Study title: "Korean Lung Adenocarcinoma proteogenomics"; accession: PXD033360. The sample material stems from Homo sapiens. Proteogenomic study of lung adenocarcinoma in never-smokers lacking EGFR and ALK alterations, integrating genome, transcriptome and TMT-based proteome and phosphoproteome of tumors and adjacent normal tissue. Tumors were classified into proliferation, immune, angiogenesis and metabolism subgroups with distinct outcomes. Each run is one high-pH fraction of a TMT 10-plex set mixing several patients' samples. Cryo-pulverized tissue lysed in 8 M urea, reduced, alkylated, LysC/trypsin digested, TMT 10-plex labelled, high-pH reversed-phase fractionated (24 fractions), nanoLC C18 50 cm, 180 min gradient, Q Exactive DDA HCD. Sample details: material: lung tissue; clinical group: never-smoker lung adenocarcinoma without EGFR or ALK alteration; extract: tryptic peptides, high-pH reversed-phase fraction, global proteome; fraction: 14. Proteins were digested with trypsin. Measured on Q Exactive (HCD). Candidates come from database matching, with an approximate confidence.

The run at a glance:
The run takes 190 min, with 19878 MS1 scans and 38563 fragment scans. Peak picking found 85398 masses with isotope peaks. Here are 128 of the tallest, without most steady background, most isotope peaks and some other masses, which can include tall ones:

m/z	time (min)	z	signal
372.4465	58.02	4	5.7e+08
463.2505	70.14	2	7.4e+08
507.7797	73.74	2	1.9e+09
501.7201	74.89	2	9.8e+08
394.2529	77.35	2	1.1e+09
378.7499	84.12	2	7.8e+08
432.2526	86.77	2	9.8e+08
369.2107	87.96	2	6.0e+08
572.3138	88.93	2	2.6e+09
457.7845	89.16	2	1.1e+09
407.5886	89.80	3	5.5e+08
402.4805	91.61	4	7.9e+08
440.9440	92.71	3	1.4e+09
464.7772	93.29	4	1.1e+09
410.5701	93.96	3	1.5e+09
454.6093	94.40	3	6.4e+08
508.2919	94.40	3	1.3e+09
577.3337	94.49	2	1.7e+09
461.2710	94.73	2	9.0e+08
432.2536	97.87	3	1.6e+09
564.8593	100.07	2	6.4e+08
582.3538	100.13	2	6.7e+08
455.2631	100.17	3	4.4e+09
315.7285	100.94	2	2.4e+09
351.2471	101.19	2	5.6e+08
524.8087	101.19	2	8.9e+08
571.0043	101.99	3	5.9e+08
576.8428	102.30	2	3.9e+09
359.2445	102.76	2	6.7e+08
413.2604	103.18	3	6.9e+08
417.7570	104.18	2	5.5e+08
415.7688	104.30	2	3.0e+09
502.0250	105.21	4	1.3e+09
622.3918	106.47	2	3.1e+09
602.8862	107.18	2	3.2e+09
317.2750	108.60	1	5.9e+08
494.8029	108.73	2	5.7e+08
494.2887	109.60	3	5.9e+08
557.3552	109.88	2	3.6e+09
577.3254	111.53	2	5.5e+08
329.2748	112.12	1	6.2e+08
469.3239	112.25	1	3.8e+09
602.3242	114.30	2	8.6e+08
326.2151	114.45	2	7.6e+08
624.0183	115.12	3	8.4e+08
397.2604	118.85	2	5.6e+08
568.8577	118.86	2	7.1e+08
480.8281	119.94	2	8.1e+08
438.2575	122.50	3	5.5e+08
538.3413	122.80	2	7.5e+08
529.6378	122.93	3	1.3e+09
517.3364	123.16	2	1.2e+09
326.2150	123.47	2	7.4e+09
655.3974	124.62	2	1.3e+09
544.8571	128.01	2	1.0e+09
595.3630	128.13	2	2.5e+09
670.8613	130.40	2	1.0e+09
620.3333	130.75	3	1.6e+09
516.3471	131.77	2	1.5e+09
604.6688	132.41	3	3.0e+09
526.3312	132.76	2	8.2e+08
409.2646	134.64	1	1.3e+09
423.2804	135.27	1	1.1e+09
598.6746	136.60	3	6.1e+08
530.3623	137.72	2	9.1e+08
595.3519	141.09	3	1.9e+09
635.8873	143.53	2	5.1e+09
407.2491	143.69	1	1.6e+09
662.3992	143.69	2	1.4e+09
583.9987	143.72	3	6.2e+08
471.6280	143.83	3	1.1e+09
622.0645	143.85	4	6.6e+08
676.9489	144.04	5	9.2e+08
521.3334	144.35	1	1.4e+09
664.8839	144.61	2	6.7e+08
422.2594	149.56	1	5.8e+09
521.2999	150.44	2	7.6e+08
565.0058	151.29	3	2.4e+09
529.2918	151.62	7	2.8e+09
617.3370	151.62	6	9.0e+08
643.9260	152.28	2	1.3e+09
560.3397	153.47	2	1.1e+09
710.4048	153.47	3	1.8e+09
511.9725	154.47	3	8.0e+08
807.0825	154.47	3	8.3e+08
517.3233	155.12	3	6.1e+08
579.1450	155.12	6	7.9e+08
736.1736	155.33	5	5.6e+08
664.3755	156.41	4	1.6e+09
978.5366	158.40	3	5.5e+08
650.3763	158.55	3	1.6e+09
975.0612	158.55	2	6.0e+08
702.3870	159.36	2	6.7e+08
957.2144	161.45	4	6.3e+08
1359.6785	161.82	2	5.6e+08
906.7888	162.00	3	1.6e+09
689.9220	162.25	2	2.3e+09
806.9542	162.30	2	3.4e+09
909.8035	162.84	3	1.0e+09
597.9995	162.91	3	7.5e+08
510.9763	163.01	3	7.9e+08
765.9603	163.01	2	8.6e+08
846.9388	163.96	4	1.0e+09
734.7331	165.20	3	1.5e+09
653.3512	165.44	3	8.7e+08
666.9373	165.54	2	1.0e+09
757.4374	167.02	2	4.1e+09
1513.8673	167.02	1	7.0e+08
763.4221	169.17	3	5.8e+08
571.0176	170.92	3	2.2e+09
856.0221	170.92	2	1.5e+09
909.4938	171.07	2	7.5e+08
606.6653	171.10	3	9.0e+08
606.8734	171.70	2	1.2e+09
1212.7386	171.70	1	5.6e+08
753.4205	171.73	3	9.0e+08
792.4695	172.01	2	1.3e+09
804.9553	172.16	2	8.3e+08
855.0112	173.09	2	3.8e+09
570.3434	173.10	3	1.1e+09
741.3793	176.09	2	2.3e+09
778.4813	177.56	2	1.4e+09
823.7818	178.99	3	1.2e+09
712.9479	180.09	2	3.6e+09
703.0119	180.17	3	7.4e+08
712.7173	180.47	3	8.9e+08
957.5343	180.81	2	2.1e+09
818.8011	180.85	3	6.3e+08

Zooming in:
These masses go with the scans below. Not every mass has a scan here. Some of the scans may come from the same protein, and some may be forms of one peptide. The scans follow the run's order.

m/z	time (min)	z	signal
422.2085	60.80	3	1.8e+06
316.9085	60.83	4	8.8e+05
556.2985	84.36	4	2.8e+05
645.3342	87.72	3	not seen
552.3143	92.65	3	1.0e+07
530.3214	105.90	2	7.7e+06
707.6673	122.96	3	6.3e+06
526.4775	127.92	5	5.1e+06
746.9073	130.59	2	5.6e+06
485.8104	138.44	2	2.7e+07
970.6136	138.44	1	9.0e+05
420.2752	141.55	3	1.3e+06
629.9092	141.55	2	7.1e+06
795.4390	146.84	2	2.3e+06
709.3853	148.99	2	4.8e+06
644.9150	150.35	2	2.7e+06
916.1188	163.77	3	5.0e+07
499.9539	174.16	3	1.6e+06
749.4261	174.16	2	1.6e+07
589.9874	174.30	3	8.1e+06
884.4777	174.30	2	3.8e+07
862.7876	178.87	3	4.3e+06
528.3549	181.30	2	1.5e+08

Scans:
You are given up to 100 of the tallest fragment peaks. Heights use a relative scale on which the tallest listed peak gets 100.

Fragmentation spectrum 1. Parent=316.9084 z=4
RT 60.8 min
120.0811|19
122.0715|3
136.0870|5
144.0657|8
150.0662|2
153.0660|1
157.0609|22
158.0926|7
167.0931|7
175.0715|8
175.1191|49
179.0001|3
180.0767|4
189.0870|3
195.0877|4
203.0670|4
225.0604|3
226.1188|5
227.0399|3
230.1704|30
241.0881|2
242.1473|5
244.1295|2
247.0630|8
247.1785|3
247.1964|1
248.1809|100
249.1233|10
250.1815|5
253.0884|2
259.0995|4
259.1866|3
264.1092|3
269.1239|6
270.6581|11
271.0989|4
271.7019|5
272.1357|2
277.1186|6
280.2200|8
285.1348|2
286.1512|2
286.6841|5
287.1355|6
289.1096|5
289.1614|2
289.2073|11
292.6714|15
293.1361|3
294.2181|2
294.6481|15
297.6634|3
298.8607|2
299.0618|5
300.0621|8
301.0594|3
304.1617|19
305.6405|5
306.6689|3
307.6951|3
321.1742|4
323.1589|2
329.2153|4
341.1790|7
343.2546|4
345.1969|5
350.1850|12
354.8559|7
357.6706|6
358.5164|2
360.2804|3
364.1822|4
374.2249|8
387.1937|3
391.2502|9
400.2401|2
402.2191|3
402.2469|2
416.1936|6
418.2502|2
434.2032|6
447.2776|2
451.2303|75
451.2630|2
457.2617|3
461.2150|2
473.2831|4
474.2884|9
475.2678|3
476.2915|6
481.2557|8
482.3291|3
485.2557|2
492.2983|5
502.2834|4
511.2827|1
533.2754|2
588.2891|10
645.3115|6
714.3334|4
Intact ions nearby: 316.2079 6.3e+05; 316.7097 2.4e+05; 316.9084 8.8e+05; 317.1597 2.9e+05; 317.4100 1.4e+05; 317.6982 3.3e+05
Assigned peaks:
- 175.1191: y1
- 304.1617: y2
- 451.2303: y3
- 226.1188: y3^2+
- 588.2891: y4
- 294.6481: y4^2+
- 645.3115: y5
- 323.1589: y5^2+
- 533.2754: b3
- 158.0926: y1-NH3
- 286.1512: y2-H2O
- 287.1355: y2-NH3
- 434.2032: y3-NH3
- 714.3334: y6-H2O
- 357.6706: y6-H2O^2+
- 289.2073: a1
- 120.0811: imm(F)
- 230.1704: cleaved tag
Call: (tmt)-SDTSGHFER
Certainty: 0.98
From: Annexin A7 (ANXA7, P20073)

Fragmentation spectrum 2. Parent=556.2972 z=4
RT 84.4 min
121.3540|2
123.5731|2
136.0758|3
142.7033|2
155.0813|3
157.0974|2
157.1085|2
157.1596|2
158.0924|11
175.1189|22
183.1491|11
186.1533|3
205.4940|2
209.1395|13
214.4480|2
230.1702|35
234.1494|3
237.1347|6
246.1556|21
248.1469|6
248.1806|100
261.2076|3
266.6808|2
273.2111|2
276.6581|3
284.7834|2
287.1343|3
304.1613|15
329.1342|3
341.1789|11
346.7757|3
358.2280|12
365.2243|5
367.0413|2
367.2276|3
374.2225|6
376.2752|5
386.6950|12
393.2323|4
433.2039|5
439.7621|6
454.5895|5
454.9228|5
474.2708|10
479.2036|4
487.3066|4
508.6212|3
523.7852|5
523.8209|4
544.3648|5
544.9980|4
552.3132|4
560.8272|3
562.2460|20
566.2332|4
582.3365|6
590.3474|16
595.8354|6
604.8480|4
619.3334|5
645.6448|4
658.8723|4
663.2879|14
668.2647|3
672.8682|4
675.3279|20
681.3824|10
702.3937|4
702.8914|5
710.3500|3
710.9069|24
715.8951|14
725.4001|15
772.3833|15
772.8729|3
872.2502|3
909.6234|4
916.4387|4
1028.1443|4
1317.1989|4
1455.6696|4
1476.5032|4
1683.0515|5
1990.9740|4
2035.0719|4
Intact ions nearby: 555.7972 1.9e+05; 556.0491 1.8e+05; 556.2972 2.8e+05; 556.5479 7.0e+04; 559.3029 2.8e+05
Assigned peaks:
- 175.1189: y1
- 304.1613: y2
- 433.2039: y3
- 562.2460: y4
- 675.3279: y5
- 772.3833: y6
- 386.6950: y6^2+
- 916.4387: y8
- 560.8272: b8^2+
- 374.2225: b8^3+
- 681.3824: b11^2+
- 454.5895: b11^3+
- 157.1085: y1-H2O
- 158.0924: y1-NH3
- 287.1343: y2-NH3
- 439.7621: b6-NH3^2+
- 552.3132: b8-NH3^2+
- 595.8354: b9-NH3^2+
- 672.8682: b11-NH3^2+
- 715.8951: b12-H2O^2+
- 230.1702: cleaved tag
- 454.9228: b11^3+ isotope
Call: (tmt)-RQARPGPQSPGSPLEEER at M+2
Certainty: 0.98
From: Putative neutrophil cytosol factor 1B (NCF1B, A6NI72) (or a close relative)

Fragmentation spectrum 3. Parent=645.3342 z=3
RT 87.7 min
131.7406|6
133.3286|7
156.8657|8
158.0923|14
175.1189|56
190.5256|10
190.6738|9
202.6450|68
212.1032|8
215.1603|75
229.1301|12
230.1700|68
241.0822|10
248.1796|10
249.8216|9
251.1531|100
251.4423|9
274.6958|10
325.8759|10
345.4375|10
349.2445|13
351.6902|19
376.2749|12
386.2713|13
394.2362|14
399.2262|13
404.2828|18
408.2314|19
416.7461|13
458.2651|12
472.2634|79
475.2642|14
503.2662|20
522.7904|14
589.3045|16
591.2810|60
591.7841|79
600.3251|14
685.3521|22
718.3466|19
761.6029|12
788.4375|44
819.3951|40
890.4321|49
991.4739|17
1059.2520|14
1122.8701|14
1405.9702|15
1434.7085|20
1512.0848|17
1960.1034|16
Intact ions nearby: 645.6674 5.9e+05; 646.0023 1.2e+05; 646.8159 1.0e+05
Assigned peaks:
- 175.1189: y1
- 475.2642: y4
- 589.3045: y5
- 718.3466: y6
- 819.3951: y7
- 890.4321: y8
- 991.4739: y9
- 386.2713: b1
- 251.1531: b2^2+
- 351.6902: b4^2+
- 408.2314: b5^2+
- 472.2634: b6^2+
- 522.7904: b7^2+
- 158.0923: y1-NH3
- 229.1301: y2-NH3
- 685.3521: b4-NH3
- 399.2262: b5-H2O^2+
- 230.1700: cleaved tag
Call: (tmt)-RN(deam)NSLQTATENTQAR
Certainty: 0.98
From: FK506-binding protein 15 (FKBP15, Q5T1M5)

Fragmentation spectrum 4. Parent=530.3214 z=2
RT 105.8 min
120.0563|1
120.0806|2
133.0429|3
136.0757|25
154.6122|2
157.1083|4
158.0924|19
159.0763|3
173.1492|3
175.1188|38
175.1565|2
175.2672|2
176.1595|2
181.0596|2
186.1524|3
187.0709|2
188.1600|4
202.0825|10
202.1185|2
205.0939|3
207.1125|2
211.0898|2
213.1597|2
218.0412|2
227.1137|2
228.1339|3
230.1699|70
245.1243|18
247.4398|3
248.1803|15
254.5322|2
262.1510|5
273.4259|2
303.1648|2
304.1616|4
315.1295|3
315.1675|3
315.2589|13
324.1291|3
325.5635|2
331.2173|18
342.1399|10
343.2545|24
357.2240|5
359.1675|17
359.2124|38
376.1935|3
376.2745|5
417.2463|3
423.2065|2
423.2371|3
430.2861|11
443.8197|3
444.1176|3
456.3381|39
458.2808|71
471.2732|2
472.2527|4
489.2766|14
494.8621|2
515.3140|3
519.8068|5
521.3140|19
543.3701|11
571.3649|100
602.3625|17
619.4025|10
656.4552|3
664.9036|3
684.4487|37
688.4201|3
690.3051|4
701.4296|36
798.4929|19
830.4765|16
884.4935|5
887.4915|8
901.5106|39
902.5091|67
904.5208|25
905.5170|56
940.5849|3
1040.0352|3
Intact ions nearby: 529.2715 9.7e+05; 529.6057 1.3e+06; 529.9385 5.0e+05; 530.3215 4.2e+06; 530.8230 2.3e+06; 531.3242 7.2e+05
Assigned peaks:
- 175.1188: y1
- 262.1510: y2
- 376.1935: y3
- 489.2766: y4
- 602.3625: y5
- 701.4296: y6
- 359.2124: b1
- 458.2808: b2
- 571.3649: b3
- 684.4487: b4
- 798.4929: b5
- 157.1083: y1-H2O
- 158.0924: y1-NH3
- 245.1243: y2-NH3
- 359.1675: y3-NH3
- 472.2527: y4-NH3
- 331.2173: a1
- 430.2861: a2
- 543.3701: a3
- 656.4552: a4
- 521.3140: precursor-H2O^2+
- 202.0825: internal-NS
- 213.1597: internal-VI
- 228.1339: internal-IN
- 315.1675: internal-INS
- 230.1699: cleaved tag
Call: (tmt)-EVIINSR
Certainty: 0.99
From: Propionyl-CoA carboxylase alpha chain, mitochondrial (PCCA, P05165)

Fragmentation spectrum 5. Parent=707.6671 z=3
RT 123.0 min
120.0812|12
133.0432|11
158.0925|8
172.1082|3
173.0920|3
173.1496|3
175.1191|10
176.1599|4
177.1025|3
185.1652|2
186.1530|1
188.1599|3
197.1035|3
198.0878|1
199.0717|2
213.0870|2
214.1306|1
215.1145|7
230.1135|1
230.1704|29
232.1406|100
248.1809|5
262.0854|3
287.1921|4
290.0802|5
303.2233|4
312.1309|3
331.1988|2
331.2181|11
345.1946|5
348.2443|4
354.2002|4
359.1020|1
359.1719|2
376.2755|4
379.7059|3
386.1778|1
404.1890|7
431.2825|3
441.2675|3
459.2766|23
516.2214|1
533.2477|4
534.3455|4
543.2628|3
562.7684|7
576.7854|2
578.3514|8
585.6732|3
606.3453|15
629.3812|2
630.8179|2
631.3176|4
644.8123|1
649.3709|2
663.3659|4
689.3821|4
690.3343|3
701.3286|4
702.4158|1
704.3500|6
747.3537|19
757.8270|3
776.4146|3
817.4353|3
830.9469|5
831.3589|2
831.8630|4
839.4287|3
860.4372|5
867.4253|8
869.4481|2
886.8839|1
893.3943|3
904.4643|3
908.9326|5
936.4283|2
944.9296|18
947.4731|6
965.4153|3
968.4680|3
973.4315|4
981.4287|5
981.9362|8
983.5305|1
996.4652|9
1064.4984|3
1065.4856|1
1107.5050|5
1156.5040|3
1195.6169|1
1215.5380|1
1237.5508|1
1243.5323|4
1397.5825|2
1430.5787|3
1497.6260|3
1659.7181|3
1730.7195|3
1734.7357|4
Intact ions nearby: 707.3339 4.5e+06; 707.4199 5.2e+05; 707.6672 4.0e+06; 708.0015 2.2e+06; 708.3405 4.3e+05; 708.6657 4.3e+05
Assigned peaks:
- 175.1191: y1
- 232.1406: y2
- 404.1890: y4
- 562.7684: y10^2+
- 757.8270: y13^2+
- 831.3589: y14^2+
- 331.2181: b1
- 459.2766: b2
- 606.3453: b3
- 867.4253: b5
- 996.4652: b6
- 1156.5040: b7
- 1243.5323: b8
- 944.9296: b14^2+
- 158.0925: y1-NH3
- 214.1306: y2-H2O
- 215.1145: y2-NH3
- 386.1778: y4-H2O
- 543.2628: y5-NH3
- 690.3343: y6-NH3
- 747.3537: y7-NH3
- 860.4372: y8-NH3
- 947.4731: y9-NH3
- 1107.5050: y10-NH3
- 1497.6260: y13-NH3
- 886.8839: y15-NH3^2+
- 441.2675: b2-H2O
- 689.3821: b4-H2O
- 303.2233: a1
- 431.2825: a2
- 578.3514: a3
- 839.4287: a5
- 968.4680: a6
- 1215.5380: a8
- 701.3286: precursor-H2O^3+
- 262.0854: internal-TC(cam)
- 290.0802: internal-C(cam)E
- 120.0812: imm(F)
- 133.0432: imm(C(cam))
- 230.1704: cleaved tag
- 831.8630: y14^2+ isotope
Call: (tmt)-TQFTC(cam)EC(cam)SIGFRGDGR at M+1
Certainty: 0.99
From: Nidogen-1 (NID1, P14543)

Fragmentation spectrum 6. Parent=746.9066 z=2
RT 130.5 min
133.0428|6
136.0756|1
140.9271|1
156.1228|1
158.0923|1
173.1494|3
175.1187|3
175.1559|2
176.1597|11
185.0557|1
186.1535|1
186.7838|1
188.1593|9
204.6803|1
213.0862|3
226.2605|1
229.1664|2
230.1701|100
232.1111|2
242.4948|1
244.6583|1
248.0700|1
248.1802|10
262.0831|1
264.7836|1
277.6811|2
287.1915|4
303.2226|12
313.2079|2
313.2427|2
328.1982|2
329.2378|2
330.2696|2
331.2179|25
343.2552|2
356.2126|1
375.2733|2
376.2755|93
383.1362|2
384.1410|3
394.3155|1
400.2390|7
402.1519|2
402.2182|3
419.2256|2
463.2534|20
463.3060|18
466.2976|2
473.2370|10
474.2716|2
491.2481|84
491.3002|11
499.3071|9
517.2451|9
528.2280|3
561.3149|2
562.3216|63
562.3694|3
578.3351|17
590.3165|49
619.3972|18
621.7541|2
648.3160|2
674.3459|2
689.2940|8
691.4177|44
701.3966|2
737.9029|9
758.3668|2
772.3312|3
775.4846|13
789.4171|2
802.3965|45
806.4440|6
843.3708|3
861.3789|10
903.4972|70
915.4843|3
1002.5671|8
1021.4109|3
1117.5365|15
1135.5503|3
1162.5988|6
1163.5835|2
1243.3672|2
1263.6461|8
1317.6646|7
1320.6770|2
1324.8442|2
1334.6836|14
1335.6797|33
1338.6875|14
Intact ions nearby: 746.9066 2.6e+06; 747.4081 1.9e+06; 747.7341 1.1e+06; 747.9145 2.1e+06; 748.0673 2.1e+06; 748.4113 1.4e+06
Assigned peaks:
- 376.2755: y1
- 491.3002: y2
- 578.3351: y3
- 691.4177: y4
- 806.4440: y5
- 903.4972: y6
- 1002.5671: y7
- 1162.5988: y8
- 331.2179: b1
- 491.2481: b2
- 590.3165: b3
- 802.3965: b5
- 915.4843: b6
- 1117.5365: b8
- 474.2716: y2-NH3
- 789.4171: y5-NH3
- 473.2370: b2-H2O
- 303.2226: a1
- 463.2534: a2
- 562.3216: a3
- 737.9029: precursor-H2O^2+
- 213.0862: internal-PD
- 528.2280: internal-PDLSD
- 133.0428: imm(C(cam))
- 230.1701: cleaved tag
Call: (tmt)-TC(cam)VPDLSDK(tmt)
Certainty: 0.99
From: Diacylglycerol kinase alpha (DGKA, P23743)

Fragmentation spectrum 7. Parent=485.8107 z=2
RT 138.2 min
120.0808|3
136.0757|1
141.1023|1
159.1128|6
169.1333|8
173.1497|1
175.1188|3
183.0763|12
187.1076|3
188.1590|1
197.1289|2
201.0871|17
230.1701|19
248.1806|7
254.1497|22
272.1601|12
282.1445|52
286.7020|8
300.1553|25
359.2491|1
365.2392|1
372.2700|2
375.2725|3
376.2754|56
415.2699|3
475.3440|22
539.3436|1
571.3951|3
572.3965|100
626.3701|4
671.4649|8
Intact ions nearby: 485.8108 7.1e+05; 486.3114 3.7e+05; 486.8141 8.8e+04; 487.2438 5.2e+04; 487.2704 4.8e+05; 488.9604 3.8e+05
Assigned peaks:
- 376.2754: y1
- 475.3440: y2
- 572.3965: y3
- 671.4649: y4
- 201.0871: b2
- 300.1553: b3
- 359.2491: y1-NH3
- 183.0763: b2-H2O
- 282.1445: b3-H2O
- 272.1601: a3
- 159.1128: internal-SV-CO
- 169.1333: internal-VP-CO
- 187.1076: internal-SV
- 197.1289: internal-VP
- 230.1701: cleaved tag
Call: (ac)-ASVVPVK(tmt)
Certainty: 0.99
From: Isoform 2 of ATP synthase F(0) complex subunit f, mitochondrial (ATP5MF, P56134-2)

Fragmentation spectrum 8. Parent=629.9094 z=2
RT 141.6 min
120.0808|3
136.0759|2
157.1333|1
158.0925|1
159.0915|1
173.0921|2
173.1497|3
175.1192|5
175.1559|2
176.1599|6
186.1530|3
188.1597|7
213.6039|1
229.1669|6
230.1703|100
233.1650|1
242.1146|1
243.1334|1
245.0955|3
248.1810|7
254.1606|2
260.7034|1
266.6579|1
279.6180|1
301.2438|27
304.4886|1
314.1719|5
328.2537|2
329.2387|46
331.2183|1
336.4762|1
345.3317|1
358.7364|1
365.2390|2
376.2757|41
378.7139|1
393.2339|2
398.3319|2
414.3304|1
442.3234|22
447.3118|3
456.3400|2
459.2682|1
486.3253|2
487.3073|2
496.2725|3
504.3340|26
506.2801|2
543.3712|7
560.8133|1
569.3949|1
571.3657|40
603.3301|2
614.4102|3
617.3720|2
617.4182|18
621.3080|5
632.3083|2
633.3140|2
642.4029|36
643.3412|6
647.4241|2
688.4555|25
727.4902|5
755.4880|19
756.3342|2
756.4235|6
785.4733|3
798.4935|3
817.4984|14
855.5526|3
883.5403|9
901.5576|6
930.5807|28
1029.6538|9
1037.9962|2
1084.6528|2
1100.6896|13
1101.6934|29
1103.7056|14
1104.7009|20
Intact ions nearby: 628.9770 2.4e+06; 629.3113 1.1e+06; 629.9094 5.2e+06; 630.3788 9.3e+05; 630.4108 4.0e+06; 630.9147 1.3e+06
Assigned peaks:
- 376.2757: y1
- 504.3340: y2
- 617.4182: y3
- 688.4555: y4
- 817.4984: y5
- 930.5807: y6
- 329.2387: b1
- 442.3234: b2
- 571.3657: b3
- 642.4029: b4
- 755.4880: b5
- 883.5403: b6
- 486.3253: y2-H2O
- 487.3073: y2-NH3
- 301.2438: a1
- 414.3304: a2
- 543.3712: a3
- 614.4102: a4
- 727.4902: a5
- 855.5526: a6
- 243.1334: internal-LE
- 314.1719: internal-LEA
- 230.1703: cleaved tag
Call: (tmt)-VLEAIQK(tmt)
Certainty: 0.99
From: Paired amphipathic helix protein Sin3a (SIN3A, Q96ST3)

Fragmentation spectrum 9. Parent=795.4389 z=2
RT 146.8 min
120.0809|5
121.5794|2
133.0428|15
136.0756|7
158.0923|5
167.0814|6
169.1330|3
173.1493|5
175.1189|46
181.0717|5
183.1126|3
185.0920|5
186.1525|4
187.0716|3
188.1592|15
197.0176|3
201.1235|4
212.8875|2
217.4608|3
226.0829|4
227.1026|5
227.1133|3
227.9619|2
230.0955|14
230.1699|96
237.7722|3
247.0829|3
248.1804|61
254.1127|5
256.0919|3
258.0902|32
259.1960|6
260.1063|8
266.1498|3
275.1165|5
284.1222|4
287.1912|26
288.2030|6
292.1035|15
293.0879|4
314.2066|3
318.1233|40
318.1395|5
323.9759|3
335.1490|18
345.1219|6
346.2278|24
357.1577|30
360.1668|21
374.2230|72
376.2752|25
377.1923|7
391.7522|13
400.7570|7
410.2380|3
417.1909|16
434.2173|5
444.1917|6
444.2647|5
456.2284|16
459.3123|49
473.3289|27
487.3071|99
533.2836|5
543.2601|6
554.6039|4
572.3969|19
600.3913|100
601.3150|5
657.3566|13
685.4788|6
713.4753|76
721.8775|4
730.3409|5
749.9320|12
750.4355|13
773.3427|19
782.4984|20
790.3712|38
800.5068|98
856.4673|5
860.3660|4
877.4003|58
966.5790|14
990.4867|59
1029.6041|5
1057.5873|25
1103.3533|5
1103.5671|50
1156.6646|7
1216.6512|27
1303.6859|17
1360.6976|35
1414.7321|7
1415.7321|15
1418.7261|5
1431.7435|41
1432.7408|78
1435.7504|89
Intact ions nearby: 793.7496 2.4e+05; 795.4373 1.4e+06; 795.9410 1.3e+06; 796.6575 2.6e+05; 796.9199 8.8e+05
Assigned peaks:
- 175.1189: y1
- 335.1490: y2
- 434.2173: y3
- 533.2836: y4
- 790.3712: y6
- 877.4003: y7
- 990.4867: y8
- 1103.5671: y9
- 1216.6512: y10
- 1303.6859: y11
- 287.1912: b1
- 374.2230: b2
- 487.3071: b3
- 600.3913: b4
- 713.4753: b5
- 800.5068: b6
- 1057.5873: b8
- 1156.6646: b9
- 158.0923: y1-NH3
- 318.1233: y2-NH3
- 417.1909: y3-NH3
- 773.3427: y6-NH3
- 860.3660: y7-NH3
- 782.4984: b6-H2O
- 259.1960: a1
- 346.2278: a2
- 459.3123: a3
- 572.3969: a4
- 685.4788: a5
- 167.0814: internal-SP-H2O
- 183.1126: internal-SI-H2O
- 185.0920: internal-SP
- 201.1235: internal-SI
- 230.0955: internal-PC(cam)-CO
- 258.0902: internal-PC(cam)
- 260.1063: internal-C(cam)V
- 314.2066: internal-SII
- 345.1219: internal-SPC(cam)
- 357.1577: internal-PC(cam)V
- 444.1917: internal-SPC(cam)V
- 456.2284: internal-PC(cam)VV
- 133.0428: imm(C(cam))
- 230.1699: cleaved tag
Call: (tmt)-GSIIISPC(cam)VVC(cam)R
Certainty: 0.99
From: DnaJ homolog subfamily A member 3, mitochondrial (DNAJA3, Q96EY1)

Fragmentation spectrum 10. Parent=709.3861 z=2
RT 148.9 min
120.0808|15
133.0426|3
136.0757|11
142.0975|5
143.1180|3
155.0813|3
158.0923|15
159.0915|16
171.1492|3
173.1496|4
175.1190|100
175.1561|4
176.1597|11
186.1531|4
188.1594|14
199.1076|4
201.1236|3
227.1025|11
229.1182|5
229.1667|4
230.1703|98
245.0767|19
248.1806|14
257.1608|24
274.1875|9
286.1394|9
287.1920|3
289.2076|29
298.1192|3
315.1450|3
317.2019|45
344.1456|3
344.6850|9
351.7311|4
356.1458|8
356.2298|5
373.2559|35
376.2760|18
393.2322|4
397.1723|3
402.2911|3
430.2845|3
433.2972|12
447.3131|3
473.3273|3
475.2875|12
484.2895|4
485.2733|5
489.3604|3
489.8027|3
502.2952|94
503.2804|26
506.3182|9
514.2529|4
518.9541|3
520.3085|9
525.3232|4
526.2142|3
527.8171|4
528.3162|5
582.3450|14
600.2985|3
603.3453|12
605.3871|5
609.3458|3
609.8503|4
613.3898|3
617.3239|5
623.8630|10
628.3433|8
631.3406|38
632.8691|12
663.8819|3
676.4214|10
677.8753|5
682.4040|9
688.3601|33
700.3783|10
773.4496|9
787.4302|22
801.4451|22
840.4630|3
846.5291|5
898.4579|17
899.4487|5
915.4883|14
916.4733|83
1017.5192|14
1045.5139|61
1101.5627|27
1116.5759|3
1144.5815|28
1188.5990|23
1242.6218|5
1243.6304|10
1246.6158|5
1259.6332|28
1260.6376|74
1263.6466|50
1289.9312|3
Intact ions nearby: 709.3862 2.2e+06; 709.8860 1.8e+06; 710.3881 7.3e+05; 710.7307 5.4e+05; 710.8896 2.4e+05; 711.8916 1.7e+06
Assigned peaks:
- 175.1190: y1
- 274.1875: y2
- 373.2559: y3
- 502.2952: y4
- 617.3239: y5
- 787.4302: y7
- 915.4883: y8
- 1101.5627: y9
- 317.2019: b1
- 503.2804: b2
- 631.3406: b3
- 688.3601: b4
- 801.4451: b5
- 916.4733: b6
- 1045.5139: b7
- 1144.5815: b8
- 158.0923: y1-NH3
- 257.1608: y2-NH3
- 356.2298: y3-NH3
- 484.2895: y4-H2O
- 600.2985: y5-NH3
- 485.2733: b2-H2O
- 898.4579: b6-H2O
- 899.4487: b6-NH3
- 289.2076: a1
- 475.2875: a2
- 603.3453: a3
- 773.4496: a5
- 1017.5192: a7
- 700.3783: precursor-H2O^2+
- 201.1236: internal-LD-CO
- 229.1182: internal-LD
- 245.0767: internal-DE
- 286.1394: internal-GLD
- 315.1450: internal-WQ
- 344.1456: internal-DEV
- 159.0915: imm(W)
- 230.1703: cleaved tag
Call: (tmt)-SWQGLDEVVR
Certainty: 0.99
From: Vacuolar protein sorting-associated protein 33B (VPS33B, Q9H267)

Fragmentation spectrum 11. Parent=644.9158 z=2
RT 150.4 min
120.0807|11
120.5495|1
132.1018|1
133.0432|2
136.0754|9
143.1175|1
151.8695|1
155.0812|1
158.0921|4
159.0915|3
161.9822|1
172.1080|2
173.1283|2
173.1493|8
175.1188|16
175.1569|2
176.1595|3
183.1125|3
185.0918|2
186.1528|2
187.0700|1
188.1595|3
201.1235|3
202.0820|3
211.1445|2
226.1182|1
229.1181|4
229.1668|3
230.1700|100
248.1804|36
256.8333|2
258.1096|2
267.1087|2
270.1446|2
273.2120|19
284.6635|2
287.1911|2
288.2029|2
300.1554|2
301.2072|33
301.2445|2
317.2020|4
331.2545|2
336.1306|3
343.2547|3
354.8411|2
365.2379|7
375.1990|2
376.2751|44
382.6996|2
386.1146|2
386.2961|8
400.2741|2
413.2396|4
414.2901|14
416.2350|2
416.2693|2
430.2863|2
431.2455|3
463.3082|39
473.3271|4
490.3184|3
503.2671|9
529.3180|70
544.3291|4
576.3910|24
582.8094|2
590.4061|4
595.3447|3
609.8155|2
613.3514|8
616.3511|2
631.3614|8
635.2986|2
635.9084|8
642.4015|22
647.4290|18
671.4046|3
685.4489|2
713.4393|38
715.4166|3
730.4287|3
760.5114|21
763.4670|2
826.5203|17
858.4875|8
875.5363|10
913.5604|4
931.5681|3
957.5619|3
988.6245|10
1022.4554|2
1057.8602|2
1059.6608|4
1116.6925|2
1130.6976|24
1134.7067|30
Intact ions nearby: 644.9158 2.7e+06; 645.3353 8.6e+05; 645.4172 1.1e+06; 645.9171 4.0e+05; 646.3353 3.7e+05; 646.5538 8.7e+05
Assigned peaks:
- 376.2751: y1
- 463.3082: y2
- 576.3910: y3
- 647.4290: y4
- 760.5114: y5
- 875.5363: y6
- 988.6245: y7
- 301.2072: b1
- 414.2901: b2
- 529.3180: b3
- 642.4015: b4
- 713.4393: b5
- 826.5203: b6
- 913.5604: b7
- 273.2120: a1
- 386.2961: a2
- 685.4489: a5
- 635.9084: precursor-H2O^2+
- 173.1283: internal-IS-CO
- 183.1125: internal-IS-H2O
- 201.1235: internal-IS
- 229.1181: internal-LD
- 300.1554: internal-DLA
- 413.2396: internal-LDLA
- 230.1700: cleaved tag
Call: (tmt)-ALDLAISK(tmt)
Certainty: 0.99
From: Nidogen-1 (NID1, P14543)

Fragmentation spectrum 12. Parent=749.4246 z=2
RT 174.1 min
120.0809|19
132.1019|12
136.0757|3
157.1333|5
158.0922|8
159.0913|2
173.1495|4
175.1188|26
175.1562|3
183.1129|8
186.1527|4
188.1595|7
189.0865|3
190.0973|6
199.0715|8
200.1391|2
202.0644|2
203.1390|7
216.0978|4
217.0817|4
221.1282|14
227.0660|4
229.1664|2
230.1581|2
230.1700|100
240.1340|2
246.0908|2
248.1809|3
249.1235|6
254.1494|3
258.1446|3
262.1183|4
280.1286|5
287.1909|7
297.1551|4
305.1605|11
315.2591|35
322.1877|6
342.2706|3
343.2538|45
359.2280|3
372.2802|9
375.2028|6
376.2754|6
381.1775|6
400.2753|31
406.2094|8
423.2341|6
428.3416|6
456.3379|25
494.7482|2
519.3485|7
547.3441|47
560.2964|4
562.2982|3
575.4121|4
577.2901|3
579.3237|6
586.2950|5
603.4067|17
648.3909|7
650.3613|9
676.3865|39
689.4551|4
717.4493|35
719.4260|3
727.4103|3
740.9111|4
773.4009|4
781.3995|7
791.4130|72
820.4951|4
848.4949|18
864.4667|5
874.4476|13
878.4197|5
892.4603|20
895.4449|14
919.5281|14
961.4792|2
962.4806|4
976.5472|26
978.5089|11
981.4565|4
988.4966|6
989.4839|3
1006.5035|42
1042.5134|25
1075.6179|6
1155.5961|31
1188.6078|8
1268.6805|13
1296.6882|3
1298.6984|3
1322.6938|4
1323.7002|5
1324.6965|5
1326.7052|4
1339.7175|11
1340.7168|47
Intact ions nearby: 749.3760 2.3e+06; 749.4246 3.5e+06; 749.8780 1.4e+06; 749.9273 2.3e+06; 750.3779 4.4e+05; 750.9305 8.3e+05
Assigned peaks:
- 175.1188: y1
- 322.1877: y2
- 423.2341: y3
- 579.3237: y5
- 650.3613: y6
- 781.3995: y7
- 895.4449: y8
- 1042.5134: y9
- 1155.5961: y10
- 343.2538: b1
- 456.3379: b2
- 603.4067: b3
- 717.4493: b4
- 848.4949: b5
- 919.5281: b6
- 976.5472: b7
- 1075.6179: b8
- 158.0922: y1-NH3
- 305.1605: y2-NH3
- 406.2094: y3-NH3
- 562.2982: y5-NH3
- 878.4197: y8-NH3
- 315.2591: a1
- 428.3416: a2
- 575.4121: a3
- 689.4551: a4
- 820.4951: a5
- 740.9111: precursor-NH3^2+
- 240.1340: internal-GVT-H2O
- 258.1446: internal-GVT
- 375.2028: internal-LFN
- 120.0809: imm(F)
- 230.1700: cleaved tag
Call: (tmt)-LLFNMAGVTFR
Certainty: 0.99
From: Deoxycytidylate deaminase (DCTD, P32321)

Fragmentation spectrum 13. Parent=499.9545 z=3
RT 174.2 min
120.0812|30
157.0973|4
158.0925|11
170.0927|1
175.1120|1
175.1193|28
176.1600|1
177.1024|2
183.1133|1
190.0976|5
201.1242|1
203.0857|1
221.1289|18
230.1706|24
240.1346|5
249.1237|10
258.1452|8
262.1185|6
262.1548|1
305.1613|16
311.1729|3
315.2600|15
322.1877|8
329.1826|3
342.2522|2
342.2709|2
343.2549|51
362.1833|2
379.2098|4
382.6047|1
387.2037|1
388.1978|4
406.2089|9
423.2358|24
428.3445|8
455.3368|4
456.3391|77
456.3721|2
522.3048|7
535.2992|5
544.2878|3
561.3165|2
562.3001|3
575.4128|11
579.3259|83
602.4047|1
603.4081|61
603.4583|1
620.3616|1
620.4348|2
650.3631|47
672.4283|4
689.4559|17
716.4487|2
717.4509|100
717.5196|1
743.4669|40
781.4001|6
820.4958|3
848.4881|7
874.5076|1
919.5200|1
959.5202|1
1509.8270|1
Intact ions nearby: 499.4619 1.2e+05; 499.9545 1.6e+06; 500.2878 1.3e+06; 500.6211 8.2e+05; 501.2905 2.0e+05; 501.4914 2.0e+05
The same neutral mass as scan 12, at another charge and at about the same time. The peaks in common include that scan's b5, b6, y1, y2, y3, y5, y6 and y7.
Assigned peaks:
- 175.1193: y1
- 322.1877: y2
- 423.2358: y3
- 522.3048: y4
- 579.3259: y5
- 650.3631: y6
- 781.4001: y7
- 343.2549: b1
- 456.3391: b2
- 603.4081: b3
- 717.4509: b4
- 848.4881: b5
- 919.5200: b6
- 158.0925: y1-NH3
- 305.1613: y2-NH3
- 406.2089: y3-NH3
- 561.3165: y5-H2O
- 562.3001: y5-NH3
- 959.5202: b7-NH3
- 315.2600: a1
- 428.3445: a2
- 575.4128: a3
- 689.4559: a4
- 820.4958: a5
- 157.0973: internal-GV
- 183.1133: internal-VT-H2O
- 201.1242: internal-VT
- 203.0857: internal-MA
- 221.1289: internal-TF-CO
- 240.1346: internal-GVT-H2O
- 249.1237: internal-TF
- 258.1452: internal-GVT
- 262.1185: internal-FN
- 329.1826: internal-AGVT
- 120.0812: imm(F)
- 230.1706: cleaved tag
Call: (tmt)-LLFNMAGVTFR
Certainty: 0.99
From: Deoxycytidylate deaminase (DCTD, P32321)

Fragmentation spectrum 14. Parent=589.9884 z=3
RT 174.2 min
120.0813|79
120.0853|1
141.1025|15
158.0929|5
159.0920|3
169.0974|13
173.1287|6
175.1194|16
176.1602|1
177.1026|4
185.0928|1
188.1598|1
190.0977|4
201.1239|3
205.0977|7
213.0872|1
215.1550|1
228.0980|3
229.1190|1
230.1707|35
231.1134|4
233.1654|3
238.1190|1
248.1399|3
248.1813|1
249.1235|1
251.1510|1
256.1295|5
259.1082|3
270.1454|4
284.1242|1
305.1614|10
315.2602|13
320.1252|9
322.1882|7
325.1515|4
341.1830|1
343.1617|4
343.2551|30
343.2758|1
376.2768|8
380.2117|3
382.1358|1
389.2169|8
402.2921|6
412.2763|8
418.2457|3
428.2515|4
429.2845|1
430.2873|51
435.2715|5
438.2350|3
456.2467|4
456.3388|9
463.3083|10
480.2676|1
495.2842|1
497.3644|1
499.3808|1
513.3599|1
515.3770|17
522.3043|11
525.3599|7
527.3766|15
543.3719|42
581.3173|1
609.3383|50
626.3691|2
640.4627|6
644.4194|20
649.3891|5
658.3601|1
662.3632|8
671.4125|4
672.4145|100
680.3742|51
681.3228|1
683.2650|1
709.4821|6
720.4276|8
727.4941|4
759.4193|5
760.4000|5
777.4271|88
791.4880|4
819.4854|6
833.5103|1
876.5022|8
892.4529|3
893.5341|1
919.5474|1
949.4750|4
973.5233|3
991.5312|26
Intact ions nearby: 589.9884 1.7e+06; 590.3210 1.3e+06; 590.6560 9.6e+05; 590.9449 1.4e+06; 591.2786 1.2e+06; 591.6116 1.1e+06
Assigned peaks:
- 175.1194: y1
- 322.1882: y2
- 435.2715: y3
- 522.3043: y4
- 609.3383: y5
- 680.3742: y6
- 777.4271: y7
- 389.2169: y7^2+
- 892.4529: y8
- 949.4750: y9
- 343.2551: b1
- 430.2873: b2
- 543.3719: b3
- 672.4145: b4
- 819.4854: b5
- 876.5022: b6
- 991.5312: b7
- 158.0929: y1-NH3
- 305.1614: y2-NH3
- 418.2457: y3-NH3
- 662.3632: y6-H2O
- 759.4193: y7-H2O
- 760.4000: y7-NH3
- 380.2117: y7-H2O^2+
- 412.2763: b2-H2O
- 525.3599: b3-H2O
- 973.5233: b7-H2O
- 315.2602: a1
- 402.2921: a2
- 515.3770: a3
- 644.4194: a4
- 791.4880: a5
- 141.1025: internal-PA-CO
- 169.0974: internal-PA
- 173.1287: internal-SL-CO
- 177.1026: internal-FG-CO
- 185.0928: internal-DP-CO
- 201.1239: internal-SL
- 205.0977: internal-FG
- 213.0872: internal-DP
- 238.1190: internal-PAS-H2O
- 256.1295: internal-PAS
- 284.1242: internal-DPA
- 320.1252: internal-FGD
- 343.1617: internal-PASS
- 456.2467: internal-PASSL
- 120.0813: imm(F)
- 230.1707: cleaved tag
Call: (tmt)-LSLEFGDPASSLFR
Certainty: 0.99
From: 2',5'-phosphodiesterase 12 (PDE12, Q6L8Q7)

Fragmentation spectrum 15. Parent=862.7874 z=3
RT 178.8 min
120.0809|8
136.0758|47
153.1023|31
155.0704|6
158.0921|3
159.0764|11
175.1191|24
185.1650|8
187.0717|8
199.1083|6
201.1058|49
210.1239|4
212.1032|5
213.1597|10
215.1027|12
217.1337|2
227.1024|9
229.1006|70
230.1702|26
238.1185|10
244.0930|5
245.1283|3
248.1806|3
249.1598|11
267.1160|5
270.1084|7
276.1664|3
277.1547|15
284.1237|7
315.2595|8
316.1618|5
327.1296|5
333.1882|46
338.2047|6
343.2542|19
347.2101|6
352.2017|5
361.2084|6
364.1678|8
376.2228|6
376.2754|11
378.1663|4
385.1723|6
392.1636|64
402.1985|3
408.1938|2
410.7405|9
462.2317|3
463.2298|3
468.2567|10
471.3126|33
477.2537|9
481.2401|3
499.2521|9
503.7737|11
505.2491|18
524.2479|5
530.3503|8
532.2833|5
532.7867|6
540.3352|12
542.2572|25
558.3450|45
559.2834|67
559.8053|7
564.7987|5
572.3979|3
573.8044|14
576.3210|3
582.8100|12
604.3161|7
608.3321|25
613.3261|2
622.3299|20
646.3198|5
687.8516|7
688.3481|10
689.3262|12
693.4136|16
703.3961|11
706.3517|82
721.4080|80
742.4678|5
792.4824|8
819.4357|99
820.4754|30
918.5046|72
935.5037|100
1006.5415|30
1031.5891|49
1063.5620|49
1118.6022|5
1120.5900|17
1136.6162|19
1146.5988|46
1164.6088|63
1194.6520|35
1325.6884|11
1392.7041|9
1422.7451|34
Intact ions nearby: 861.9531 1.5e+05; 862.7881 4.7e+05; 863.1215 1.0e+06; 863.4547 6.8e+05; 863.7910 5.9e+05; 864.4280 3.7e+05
Assigned peaks:
- 175.1191: y1
- 276.1664: y2
- 333.1882: y3
- 462.2317: y4
- 559.2834: y5
- 706.3517: y6
- 819.4357: y7
- 918.5046: y8
- 1031.5891: y9
- 1194.6520: y10
- 1325.6884: y11
- 1422.7451: y12
- 343.2542: b1
- 471.3126: b2
- 558.3450: b3
- 721.4080: b4
- 820.4754: b5
- 935.5037: b6
- 1006.5415: b7
- 1063.5620: b8
- 1164.6088: b9
- 1392.7041: b11
- 158.0921: y1-NH3
- 316.1618: y3-NH3
- 542.2572: y5-NH3
- 688.3481: y6-H2O
- 689.3262: y6-NH3
- 540.3352: b3-H2O
- 703.3961: b4-H2O
- 1146.5988: b9-H2O
- 315.2595: a1
- 530.3503: a3
- 693.4136: a4
- 792.4824: a5
- 1136.6162: a9
- 159.0764: internal-GT
- 185.1650: internal-LV-CO
- 187.0717: internal-DA
- 199.1083: internal-TP
- 201.1058: internal-PM-CO
- 213.1597: internal-LV
- 215.1027: internal-VD
- 217.1337: internal-FP-CO
- 227.1024: internal-PE
- 229.1006: internal-PM
- 244.0930: internal-DAG
- 245.1283: internal-FP
- 249.1598: internal-YL-CO
- 277.1547: internal-YL
- 284.1237: internal-PEG
- 376.2228: internal-YLV
- 378.1663: internal-YVD
- 385.1723: internal-PEGT
- 392.1636: internal-PMY
- 408.1938: internal-MYL
- 505.2491: internal-PMYL
- 604.3161: internal-PMYLV
- 120.0809: imm(F)
- 136.0758: imm(Y)
- 230.1702: cleaved tag
Call: (tmt)-LQSYVDAGTPMYLVIFPEGTR
Certainty: 0.99
From: 1-acyl-sn-glycerol-3-phosphate acyltransferase epsilon (AGPAT5, Q9NUQ2)

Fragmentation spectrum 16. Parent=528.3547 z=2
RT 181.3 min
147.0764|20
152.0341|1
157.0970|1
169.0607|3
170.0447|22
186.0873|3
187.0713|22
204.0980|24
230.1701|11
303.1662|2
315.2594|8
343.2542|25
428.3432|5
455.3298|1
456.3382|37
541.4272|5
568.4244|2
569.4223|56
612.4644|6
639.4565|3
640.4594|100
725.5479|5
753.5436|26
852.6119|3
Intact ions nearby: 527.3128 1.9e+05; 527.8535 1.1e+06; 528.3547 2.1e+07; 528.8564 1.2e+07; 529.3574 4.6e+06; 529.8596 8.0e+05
Assigned peaks:
- 147.0764: y1
- 204.0980: y2
- 303.1662: y3
- 343.2542: b1
- 456.3382: b2
- 569.4223: b3
- 640.4594: b4
- 753.5436: b5
- 852.6119: b6
- 186.0873: y2-H2O
- 187.0713: y2-NH3
- 315.2594: a1
- 428.3432: a2
- 541.4272: a3
- 612.4644: a4
- 725.5479: a5
- 157.0970: internal-VG
- 230.1701: cleaved tag
Call: (tmt)-LLLAIVGQ
Certainty: 0.99
From: Annexin A7 (ANXA7, P20073)

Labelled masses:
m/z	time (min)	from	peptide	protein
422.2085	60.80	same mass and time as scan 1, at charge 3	(tmt)-SDTSGHFER	ANXA7
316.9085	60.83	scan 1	(tmt)-SDTSGHFER	ANXA7
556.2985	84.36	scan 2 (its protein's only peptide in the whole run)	(tmt)-RQARPGPQSPGSPLEEER at M+2	NCF1B (or a close relative) (rests on one peptide)
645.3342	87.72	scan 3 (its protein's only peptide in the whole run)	(tmt)-RN(deam)NSLQTATENTQAR	FKBP15 (rests on one peptide)
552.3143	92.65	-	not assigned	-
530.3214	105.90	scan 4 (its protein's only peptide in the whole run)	(tmt)-EVIINSR	PCCA (rests on one peptide)
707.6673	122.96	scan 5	(tmt)-TQFTC(cam)EC(cam)SIGFRGDGR at M+1	NID1
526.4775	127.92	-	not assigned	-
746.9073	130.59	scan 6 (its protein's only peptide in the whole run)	(tmt)-TC(cam)VPDLSDK(tmt)	DGKA (rests on one peptide)
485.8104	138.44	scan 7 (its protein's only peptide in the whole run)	(ac)-ASVVPVK(tmt)	ATP5MF (rests on one peptide)
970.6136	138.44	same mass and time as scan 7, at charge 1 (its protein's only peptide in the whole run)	(ac)-ASVVPVK(tmt)	ATP5MF (rests on one peptide)
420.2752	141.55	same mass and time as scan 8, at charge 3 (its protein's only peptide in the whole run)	(tmt)-VLEAIQK(tmt)	SIN3A (rests on one peptide)
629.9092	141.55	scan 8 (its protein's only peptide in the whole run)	(tmt)-VLEAIQK(tmt)	SIN3A (rests on one peptide)
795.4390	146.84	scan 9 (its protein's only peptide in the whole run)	(tmt)-GSIIISPC(cam)VVC(cam)R	DNAJA3 (rests on one peptide)
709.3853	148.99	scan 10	(tmt)-SWQGLDEVVR	VPS33B
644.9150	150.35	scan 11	(tmt)-ALDLAISK(tmt)	NID1
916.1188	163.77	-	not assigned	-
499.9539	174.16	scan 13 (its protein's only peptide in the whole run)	(tmt)-LLFNMAGVTFR	DCTD (rests on one peptide)
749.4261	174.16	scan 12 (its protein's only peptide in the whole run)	(tmt)-LLFNMAGVTFR	DCTD (rests on one peptide)
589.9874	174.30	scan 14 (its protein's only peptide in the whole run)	(tmt)-LSLEFGDPASSLFR	PDE12 (rests on one peptide)
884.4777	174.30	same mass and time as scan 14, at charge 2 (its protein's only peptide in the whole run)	(tmt)-LSLEFGDPASSLFR	PDE12 (rests on one peptide)
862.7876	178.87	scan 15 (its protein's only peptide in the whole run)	(tmt)-LQSYVDAGTPMYLVIFPEGTR	AGPAT5 (rests on one peptide)
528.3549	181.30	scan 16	(tmt)-LLLAIVGQ	ANXA7

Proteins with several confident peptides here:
- Scans 1 and 16: 2 peptides of Annexin A7 (ANXA7, P20073). These scans cover residues 313-321 and 481-488 of its 488 residues.
- Scans 5 and 11: 2 peptides of Nidogen-1 (NID1, P14543). These scans cover residues 691-706 and 1175-1182 of its 1247 residues.